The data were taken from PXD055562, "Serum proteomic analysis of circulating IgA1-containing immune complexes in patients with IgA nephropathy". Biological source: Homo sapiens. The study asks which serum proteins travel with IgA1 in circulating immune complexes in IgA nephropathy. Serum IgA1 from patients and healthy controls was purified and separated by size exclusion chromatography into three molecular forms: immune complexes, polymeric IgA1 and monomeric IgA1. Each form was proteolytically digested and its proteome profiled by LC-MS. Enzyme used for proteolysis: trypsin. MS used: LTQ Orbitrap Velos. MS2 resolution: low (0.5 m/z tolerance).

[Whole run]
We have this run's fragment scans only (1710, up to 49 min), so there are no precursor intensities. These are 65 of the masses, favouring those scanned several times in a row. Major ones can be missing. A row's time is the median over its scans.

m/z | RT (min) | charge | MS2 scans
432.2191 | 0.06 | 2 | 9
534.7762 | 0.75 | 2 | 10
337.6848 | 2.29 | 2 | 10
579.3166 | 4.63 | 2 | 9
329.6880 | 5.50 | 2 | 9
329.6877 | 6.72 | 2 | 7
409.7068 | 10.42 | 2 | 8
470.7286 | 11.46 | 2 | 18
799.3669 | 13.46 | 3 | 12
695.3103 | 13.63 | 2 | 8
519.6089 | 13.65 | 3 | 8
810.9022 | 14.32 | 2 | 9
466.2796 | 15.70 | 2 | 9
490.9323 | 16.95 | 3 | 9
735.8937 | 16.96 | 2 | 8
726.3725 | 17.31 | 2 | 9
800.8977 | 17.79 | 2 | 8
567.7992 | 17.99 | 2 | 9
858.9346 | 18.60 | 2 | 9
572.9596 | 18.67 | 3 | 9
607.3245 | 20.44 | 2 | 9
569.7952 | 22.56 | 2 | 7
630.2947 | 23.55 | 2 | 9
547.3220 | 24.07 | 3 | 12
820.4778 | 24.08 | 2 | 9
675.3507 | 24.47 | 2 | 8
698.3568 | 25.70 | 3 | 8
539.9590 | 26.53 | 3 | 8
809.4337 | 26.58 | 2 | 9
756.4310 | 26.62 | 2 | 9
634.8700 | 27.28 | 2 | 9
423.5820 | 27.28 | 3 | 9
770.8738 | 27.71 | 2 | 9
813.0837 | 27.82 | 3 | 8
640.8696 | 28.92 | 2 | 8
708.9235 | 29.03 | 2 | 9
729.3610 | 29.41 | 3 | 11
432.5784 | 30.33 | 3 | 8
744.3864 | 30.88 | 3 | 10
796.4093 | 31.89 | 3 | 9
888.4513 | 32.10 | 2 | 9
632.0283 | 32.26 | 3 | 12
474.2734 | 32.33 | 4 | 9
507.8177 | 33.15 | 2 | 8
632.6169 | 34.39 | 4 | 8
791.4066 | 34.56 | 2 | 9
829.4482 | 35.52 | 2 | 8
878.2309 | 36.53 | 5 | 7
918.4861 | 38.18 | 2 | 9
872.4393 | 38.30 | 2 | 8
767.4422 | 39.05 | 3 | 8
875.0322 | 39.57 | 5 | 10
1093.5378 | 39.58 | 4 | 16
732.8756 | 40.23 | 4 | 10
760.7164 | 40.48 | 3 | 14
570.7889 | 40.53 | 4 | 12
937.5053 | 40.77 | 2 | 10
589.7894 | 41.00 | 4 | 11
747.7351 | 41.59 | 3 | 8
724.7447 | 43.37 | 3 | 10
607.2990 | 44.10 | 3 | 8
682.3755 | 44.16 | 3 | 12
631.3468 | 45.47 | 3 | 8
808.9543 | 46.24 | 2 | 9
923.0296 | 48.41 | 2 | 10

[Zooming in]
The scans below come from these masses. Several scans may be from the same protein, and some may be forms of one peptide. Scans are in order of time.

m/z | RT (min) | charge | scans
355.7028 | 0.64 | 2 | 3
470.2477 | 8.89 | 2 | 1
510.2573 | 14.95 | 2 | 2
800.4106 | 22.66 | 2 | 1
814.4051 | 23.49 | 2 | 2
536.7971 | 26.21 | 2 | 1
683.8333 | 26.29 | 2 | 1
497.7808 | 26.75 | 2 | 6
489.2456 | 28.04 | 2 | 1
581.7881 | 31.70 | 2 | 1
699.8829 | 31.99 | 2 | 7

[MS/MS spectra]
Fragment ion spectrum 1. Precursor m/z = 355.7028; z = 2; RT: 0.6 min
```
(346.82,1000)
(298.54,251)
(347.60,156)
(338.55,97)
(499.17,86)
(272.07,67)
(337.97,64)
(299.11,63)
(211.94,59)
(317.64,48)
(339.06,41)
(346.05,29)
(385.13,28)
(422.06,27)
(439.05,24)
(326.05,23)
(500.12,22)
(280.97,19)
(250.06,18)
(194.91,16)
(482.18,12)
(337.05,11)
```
Candidate: GPGNIPR (90%)
Fragment assignments: 211.94 -> b3+; 272.07 -> y2+; 326.05 -> b4+; 346.82 -> prec-H2O++; 385.13 -> y3+; 422.06 -> b5-NH3+; 439.05 -> b5+; 499.17 -> y4+; 500.12 -> y4+ isotope

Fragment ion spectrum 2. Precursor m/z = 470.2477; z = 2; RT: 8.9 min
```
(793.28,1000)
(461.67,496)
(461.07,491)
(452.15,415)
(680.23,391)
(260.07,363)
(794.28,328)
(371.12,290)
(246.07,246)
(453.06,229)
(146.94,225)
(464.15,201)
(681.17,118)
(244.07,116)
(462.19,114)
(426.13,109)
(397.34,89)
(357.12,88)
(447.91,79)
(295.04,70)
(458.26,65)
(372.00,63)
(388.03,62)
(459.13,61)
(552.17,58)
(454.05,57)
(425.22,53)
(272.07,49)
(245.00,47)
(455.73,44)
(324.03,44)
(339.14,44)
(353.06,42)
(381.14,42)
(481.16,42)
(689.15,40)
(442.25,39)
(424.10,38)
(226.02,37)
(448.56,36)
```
Candidate: LHTEAQIQ (98%)
Fragment assignments: 146.94 -> y1+; 260.07 -> y2+; 324.03 -> a3+; 371.12 -> y3-NH3+; 372.00 -> y3-NH3+ isotope; 388.03 -> y3+; 397.34 -> b7++; 461.07 -> prec-H2O++; 481.16 -> b4+; 552.17 -> b5+; 680.23 -> b6+; 681.17 -> b6+ isotope; 689.15 -> y6+; 793.28 -> b7+; 794.28 -> b7+ isotope

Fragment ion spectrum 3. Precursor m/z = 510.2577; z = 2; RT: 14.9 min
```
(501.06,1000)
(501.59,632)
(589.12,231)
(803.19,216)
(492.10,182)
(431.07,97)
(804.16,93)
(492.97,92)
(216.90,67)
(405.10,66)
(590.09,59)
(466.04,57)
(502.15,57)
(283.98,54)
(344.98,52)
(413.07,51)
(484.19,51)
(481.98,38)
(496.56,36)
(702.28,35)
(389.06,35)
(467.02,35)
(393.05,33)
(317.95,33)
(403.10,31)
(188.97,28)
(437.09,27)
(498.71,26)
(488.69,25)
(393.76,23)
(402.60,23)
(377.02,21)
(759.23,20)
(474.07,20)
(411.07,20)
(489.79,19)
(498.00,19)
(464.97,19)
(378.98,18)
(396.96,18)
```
Candidate: ICTLPDTEK (95%)
Fragment assignments: 188.97 -> a2+; 216.90 -> b2+; 317.95 -> b3+; 377.02 -> y3+; 403.10 -> a4+; 413.07 -> b4-H2O+; 431.07 -> b4+; 474.07 -> y4-H2O+; 492.10 -> y4+; 501.06 -> prec-H2O++; 589.12 -> y5+; 590.09 -> y5+ isotope; 702.28 -> y6+; 803.19 -> y7+; 804.16 -> y7+ isotope

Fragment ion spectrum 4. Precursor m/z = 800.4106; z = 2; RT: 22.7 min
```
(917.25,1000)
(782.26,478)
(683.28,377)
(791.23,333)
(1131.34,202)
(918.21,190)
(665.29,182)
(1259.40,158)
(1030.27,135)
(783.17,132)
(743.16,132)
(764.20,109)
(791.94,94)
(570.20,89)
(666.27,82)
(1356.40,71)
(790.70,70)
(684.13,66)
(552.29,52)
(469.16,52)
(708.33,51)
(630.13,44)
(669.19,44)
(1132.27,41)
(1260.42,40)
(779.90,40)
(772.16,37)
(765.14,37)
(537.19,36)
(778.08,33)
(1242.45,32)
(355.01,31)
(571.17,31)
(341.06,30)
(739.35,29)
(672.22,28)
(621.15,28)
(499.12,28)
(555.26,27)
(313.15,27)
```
Candidate: ALGVQTLPQTCDEPK (99%)
Fragment assignments: 313.15 -> a4+; 341.06 -> b4+; 355.01 -> y3-H2O+; 469.16 -> b5+; 552.29 -> b6-H2O+; 570.20 -> b6+; 571.17 -> b6+ isotope; 621.15 -> y11-H2O++; 630.13 -> y11++; 665.29 -> b7-H2O+; 683.28 -> b7+; 684.13 -> b7+ isotope; 708.33 -> y13++; 791.23 -> prec-H2O++; 917.25 -> y8+; 918.21 -> y8+ isotope; 1030.27 -> y9+; 1131.34 -> y10+; 1132.27 -> y10+ isotope; 1242.45 -> y11-NH3+; 1259.40 -> y11+; 1260.42 -> y11+ isotope; 1356.40 -> b13+

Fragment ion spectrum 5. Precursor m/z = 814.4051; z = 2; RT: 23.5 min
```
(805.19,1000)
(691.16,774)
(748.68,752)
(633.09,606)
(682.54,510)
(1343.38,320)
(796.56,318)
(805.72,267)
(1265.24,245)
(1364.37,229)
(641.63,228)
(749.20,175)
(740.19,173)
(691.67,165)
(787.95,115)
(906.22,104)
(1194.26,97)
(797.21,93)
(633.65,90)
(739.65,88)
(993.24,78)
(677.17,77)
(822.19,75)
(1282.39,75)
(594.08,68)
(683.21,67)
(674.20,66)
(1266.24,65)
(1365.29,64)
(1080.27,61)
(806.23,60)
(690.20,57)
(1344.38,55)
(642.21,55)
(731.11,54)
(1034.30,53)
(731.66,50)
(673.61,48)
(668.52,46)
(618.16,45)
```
Candidate: QRPPDLDTSSNAVDL (99%)
Fragment assignments: 594.08 -> b5+; 618.16 -> y6+; 641.63 -> b12++; 690.20 -> b6-NH3+; 691.16 -> b13++; 748.68 -> b14++; 805.19 -> prec-H2O++; 822.19 -> b7+; 906.22 -> b8-NH3+; 993.24 -> b9-NH3+; 1034.30 -> y10+; 1080.27 -> b10-NH3+; 1194.26 -> b11-NH3+; 1265.24 -> b12-NH3+; 1266.24 -> b12-NH3+ isotope; 1282.39 -> b12+; 1343.38 -> y13+; 1344.38 -> y13+ isotope; 1364.37 -> b13-NH3+; 1365.29 -> b13-NH3+ isotope

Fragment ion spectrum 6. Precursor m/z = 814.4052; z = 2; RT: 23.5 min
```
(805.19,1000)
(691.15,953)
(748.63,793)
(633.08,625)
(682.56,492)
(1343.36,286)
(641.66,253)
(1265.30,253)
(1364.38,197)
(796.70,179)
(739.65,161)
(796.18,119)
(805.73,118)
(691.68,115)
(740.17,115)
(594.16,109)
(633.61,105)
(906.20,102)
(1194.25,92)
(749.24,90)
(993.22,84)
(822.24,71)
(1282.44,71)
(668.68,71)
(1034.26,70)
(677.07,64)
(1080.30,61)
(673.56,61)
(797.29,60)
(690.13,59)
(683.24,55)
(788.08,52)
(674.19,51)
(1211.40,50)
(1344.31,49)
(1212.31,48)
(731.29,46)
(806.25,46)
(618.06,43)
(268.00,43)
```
The same precursor as scan 5 and at about the same time. Shared peaks include scan 5's b7+, b12+, b12++, b13++, b14++, y6+, y10+ and y13+.
Candidate: QRPPDLDTSSNAVDL (99%)
Fragment assignments: 268.00 -> b2-NH3+; 594.16 -> b5+; 618.06 -> y6+; 641.66 -> b12++; 690.13 -> b6-NH3+; 691.15 -> b13++; 748.63 -> b14++; 805.19 -> prec-H2O++; 822.24 -> b7+; 906.20 -> b8-NH3+; 993.22 -> b9-NH3+; 1034.26 -> y10+; 1080.30 -> b10-NH3+; 1194.25 -> b11-NH3+; 1211.40 -> b11+; 1212.31 -> b11+ isotope; 1265.30 -> b12-NH3+; 1282.44 -> b12+; 1343.36 -> y13+; 1344.31 -> y13+ isotope; 1364.38 -> b13-NH3+

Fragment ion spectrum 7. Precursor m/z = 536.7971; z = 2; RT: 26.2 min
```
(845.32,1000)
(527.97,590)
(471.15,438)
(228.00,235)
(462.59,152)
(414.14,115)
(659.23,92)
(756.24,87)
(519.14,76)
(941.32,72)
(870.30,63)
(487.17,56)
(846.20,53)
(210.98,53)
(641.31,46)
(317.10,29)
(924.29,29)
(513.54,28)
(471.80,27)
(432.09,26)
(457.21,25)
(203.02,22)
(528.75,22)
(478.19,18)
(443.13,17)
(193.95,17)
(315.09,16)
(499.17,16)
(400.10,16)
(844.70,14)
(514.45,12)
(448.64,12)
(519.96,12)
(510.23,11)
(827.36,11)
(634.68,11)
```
Candidate: VQWKVDNAL (99%)
Fragment assignments: 203.02 -> y2+; 210.98 -> b2-NH3+; 228.00 -> b2+; 317.10 -> y3+; 414.14 -> b3+; 432.09 -> y4+; 462.59 -> b8-NH3++ or b8-H2O++; 471.15 -> b8++; 487.17 -> y8++; 527.97 -> prec-H2O++; 659.23 -> y6+; 756.24 -> b6+; 827.36 -> y7-H2O+; 845.32 -> y7+; 846.20 -> y7+ isotope; 870.30 -> b7+; 924.29 -> b8-NH3+; 941.32 -> b8+

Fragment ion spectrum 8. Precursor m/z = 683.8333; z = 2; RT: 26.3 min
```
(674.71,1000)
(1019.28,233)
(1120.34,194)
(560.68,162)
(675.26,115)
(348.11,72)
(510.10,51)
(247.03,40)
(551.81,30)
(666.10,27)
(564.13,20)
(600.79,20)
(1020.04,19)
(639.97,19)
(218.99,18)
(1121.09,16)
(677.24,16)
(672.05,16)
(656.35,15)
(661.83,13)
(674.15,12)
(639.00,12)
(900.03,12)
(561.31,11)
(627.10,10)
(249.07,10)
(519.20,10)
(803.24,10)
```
Candidate: VFTPNMICAGGEK (80%)
Fragment assignments: 247.03 -> b2+; 348.11 -> b3+; 510.10 -> y10++; 551.81 -> y11-H2O++; 560.68 -> y11++; 564.13 -> y6+; 674.71 -> prec-H2O++; 1019.28 -> y10+; 1120.34 -> y11+

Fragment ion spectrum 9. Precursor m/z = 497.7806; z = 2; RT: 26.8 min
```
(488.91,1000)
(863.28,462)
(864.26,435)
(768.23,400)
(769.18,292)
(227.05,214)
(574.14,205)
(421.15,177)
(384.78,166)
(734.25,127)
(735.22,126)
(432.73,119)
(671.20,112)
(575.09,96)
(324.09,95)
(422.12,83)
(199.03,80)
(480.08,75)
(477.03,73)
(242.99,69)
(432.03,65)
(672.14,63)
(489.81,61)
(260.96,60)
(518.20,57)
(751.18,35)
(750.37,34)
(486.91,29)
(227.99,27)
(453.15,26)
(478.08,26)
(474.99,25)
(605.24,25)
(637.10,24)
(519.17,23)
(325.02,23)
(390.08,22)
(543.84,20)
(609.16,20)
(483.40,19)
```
Candidate: EPPPRRSR (60%)
Fragment assignments: 199.03 -> a2+; 227.05 -> b2+; 324.09 -> b3+; 384.78 -> y6++; 421.15 -> b4+; 488.91 -> prec-H2O++; 574.14 -> y4+; 575.09 -> y4+ isotope; 671.20 -> y5+; 672.14 -> y5+ isotope; 750.37 -> y6-H2O+; 768.23 -> y6+

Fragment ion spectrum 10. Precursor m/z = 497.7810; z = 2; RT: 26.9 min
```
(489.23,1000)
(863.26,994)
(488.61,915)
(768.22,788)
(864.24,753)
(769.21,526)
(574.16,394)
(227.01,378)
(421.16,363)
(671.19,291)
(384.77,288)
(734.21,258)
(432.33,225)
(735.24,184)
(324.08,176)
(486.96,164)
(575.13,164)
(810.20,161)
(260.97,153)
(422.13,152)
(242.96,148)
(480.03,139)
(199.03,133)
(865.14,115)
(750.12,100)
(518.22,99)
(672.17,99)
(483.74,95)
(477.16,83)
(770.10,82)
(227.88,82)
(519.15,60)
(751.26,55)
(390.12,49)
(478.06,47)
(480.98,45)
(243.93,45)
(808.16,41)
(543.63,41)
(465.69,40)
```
Candidate: EPPPRRSR (70%)
Fragment assignments: 199.03 -> a2+; 227.01 -> b2+; 324.08 -> b3+; 384.77 -> y6++; 421.16 -> b4+; 488.61 -> prec-H2O++; 574.16 -> y4+; 575.13 -> y4+ isotope; 671.19 -> y5+; 672.17 -> y5+ isotope; 768.22 -> y6+

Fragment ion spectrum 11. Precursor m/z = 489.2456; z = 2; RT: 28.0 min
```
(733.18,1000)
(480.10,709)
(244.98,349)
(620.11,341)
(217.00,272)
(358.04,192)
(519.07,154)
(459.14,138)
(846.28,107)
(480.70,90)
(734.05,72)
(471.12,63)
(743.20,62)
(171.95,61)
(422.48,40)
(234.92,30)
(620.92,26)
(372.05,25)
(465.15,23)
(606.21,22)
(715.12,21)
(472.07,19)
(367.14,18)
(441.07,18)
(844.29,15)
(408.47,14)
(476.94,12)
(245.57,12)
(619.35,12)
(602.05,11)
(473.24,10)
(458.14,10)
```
Candidate: MLLTFHTD (99%)
Fragment assignments: 217.00 -> a2+; 234.92 -> y2+; 244.98 -> b2+; 358.04 -> b3+; 372.05 -> y3+; 441.07 -> b4-H2O+; 459.14 -> b4+; 480.10 -> prec-H2O++; 519.07 -> y4+; 606.21 -> b5+; 620.11 -> y5+; 620.92 -> y5+ isotope; 715.12 -> y6-H2O+; 733.18 -> y6+; 734.05 -> y6+ isotope; 743.20 -> b6+; 844.29 -> b7+; 846.28 -> y7+

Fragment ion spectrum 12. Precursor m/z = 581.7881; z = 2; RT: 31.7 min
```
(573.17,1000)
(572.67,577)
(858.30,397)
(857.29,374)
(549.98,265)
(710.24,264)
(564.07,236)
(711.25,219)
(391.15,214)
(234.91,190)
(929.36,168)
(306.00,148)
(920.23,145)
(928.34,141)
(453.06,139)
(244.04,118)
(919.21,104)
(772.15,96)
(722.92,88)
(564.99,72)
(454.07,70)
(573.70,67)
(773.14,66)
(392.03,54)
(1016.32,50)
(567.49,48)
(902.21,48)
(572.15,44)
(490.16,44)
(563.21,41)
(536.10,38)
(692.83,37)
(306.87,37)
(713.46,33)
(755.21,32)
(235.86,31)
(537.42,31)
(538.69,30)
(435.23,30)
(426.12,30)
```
Candidate: M(ox)SAFGYVFPK (99%)
Fragment assignments: 234.91 -> b2+; 244.04 -> y2+; 306.00 -> b3+; 391.15 -> y3+; 392.03 -> y3+ isotope; 453.06 -> b4+; 490.16 -> y4+; 572.67 -> prec-H2O++; 710.24 -> y6+; 755.21 -> b7-NH3+; 772.15 -> b7+; 857.29 -> y7+; 902.21 -> b8-NH3+; 919.21 -> b8+; 928.34 -> y8+; 1016.32 -> b9+

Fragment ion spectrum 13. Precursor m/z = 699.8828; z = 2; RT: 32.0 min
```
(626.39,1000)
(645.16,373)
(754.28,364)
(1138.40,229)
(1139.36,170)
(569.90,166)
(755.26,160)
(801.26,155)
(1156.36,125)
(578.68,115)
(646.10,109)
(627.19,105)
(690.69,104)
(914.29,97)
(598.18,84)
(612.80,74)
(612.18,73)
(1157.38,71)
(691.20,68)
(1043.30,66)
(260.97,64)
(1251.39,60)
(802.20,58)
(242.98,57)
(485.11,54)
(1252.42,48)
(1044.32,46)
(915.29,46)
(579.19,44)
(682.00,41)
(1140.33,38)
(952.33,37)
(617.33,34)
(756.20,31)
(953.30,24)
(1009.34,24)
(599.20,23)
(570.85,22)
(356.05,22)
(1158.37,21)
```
Candidate: LELELRPTGEIE (99%)
Fragment assignments: 260.97 -> y2+; 356.05 -> b3+; 485.11 -> b4+; 569.90 -> b10++ or y10-H2O++; 578.68 -> y10++; 598.18 -> b5+; 599.20 -> b5+ isotope; 626.39 -> b11++; 645.16 -> y6+; 646.10 -> y6+ isotope; 690.69 -> prec-H2O++; 754.28 -> b6+; 755.26 -> b6+ isotope; 801.26 -> y7+; 802.20 -> y7+ isotope; 914.29 -> y8+; 915.29 -> y8+ isotope; 952.33 -> b8+; 953.30 -> b8+ isotope; 1009.34 -> b9+; 1043.30 -> y9+; 1044.32 -> y9+ isotope; 1138.40 -> b10+; 1139.36 -> b10+ isotope; 1156.36 -> y10+; 1157.38 -> y10+ isotope; 1251.39 -> b11+; 1252.42 -> b11+ isotope

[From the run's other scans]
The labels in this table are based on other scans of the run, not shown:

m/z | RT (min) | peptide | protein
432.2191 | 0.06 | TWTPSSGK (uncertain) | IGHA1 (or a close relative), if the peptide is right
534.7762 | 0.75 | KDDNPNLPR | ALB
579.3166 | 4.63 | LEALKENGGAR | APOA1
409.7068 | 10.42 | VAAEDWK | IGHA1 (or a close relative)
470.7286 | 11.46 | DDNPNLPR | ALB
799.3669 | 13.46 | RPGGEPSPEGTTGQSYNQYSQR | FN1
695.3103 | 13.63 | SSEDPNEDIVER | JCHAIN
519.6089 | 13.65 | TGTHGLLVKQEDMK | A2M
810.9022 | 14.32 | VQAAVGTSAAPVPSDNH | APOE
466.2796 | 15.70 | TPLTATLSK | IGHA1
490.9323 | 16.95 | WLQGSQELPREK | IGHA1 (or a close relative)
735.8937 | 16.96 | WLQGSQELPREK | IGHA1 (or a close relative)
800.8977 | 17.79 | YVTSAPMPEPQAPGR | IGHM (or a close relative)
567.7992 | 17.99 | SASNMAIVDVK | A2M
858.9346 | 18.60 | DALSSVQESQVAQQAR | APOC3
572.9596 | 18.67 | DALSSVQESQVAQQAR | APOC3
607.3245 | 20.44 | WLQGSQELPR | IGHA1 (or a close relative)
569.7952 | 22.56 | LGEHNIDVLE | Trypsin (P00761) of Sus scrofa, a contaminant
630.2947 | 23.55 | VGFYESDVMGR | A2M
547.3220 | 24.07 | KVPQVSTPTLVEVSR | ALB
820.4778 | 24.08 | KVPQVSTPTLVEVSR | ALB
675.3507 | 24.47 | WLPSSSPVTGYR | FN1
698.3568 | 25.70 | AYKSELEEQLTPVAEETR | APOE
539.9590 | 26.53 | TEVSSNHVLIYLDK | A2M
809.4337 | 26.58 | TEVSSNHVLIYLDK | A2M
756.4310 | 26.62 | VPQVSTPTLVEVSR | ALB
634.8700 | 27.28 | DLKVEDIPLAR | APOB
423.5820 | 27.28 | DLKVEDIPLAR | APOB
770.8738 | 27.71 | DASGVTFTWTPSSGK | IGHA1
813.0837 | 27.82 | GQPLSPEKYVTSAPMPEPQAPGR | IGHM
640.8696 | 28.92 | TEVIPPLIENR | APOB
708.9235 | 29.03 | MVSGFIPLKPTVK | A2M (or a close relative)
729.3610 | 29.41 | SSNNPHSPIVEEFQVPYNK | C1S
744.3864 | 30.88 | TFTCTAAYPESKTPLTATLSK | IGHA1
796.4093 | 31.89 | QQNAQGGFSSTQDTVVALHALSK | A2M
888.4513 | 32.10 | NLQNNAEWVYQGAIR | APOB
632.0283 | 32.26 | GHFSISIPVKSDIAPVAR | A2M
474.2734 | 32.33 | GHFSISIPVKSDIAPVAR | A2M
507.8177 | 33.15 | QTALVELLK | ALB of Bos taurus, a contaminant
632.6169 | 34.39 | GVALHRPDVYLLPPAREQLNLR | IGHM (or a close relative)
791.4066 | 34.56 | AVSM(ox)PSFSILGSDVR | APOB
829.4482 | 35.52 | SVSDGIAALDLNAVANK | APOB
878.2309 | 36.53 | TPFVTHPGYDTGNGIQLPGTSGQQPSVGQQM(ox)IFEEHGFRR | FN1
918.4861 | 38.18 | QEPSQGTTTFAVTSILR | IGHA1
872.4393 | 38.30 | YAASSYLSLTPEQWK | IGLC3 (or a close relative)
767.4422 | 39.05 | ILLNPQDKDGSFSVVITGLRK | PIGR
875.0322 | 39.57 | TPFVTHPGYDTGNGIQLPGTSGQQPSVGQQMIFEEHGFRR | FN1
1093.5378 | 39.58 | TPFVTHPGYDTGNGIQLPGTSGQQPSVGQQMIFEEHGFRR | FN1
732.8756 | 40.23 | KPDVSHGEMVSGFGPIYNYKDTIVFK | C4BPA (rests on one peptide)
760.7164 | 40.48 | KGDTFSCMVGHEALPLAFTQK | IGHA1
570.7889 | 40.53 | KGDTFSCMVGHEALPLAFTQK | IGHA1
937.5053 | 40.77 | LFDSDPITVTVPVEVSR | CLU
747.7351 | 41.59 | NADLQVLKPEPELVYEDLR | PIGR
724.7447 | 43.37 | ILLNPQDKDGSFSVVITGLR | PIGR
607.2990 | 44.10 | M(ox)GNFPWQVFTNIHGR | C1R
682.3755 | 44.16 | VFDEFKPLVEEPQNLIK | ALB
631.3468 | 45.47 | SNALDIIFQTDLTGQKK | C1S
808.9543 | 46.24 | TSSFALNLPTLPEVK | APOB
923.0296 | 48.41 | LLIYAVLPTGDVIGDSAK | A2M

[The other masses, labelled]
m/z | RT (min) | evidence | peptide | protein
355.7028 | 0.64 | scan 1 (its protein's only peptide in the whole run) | GPGNIPR | BRME1 (rests on one peptide)
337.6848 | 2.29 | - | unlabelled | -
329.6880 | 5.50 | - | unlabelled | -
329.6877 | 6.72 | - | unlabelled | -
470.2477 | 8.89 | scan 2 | LHTEAQIQ | A2M
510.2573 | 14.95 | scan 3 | ICTLPDTEK | ALB of Bos taurus, a contaminant
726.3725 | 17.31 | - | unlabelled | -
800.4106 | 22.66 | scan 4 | ALGVQTLPQTCDEPK | A2M
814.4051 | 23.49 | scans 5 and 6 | QRPPDLDTSSNAVDL | C1R
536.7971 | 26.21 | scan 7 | VQWKVDNAL | IGKC (or a close relative)
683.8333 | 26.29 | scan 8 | VFTPNMICAGGEK (uncertain) | C1S, if the peptide is right
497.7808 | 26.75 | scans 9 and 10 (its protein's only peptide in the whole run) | EPPPRRSR (uncertain) | CLK3, if the peptide is right (rests on one peptide)
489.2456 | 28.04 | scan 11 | MLLTFHTD | C1R
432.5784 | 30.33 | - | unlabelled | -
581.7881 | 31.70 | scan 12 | M(ox)SAFGYVFPK | APOB
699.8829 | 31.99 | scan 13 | LELELRPTGEIE | APOB
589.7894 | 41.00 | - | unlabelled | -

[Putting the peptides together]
- Scans 2 and 4: 2 peptides of Alpha-2-macroglobulin (A2M, P01023). These scans cover residues 320-327 and 1342-1356 of its 1474 residues.
- Scans 5, 6 and 11: 2 peptides of Complement C1r subcomponent (C1R, P00736). These scans cover residues 112-119 and 271-285 of its 705 residues.
- Scans 12 and 13: 2 peptides of Apolipoprotein B-100 (APOB, P04114). These scans cover residues 1001-1012 and 3267-3276 of its 4563 residues.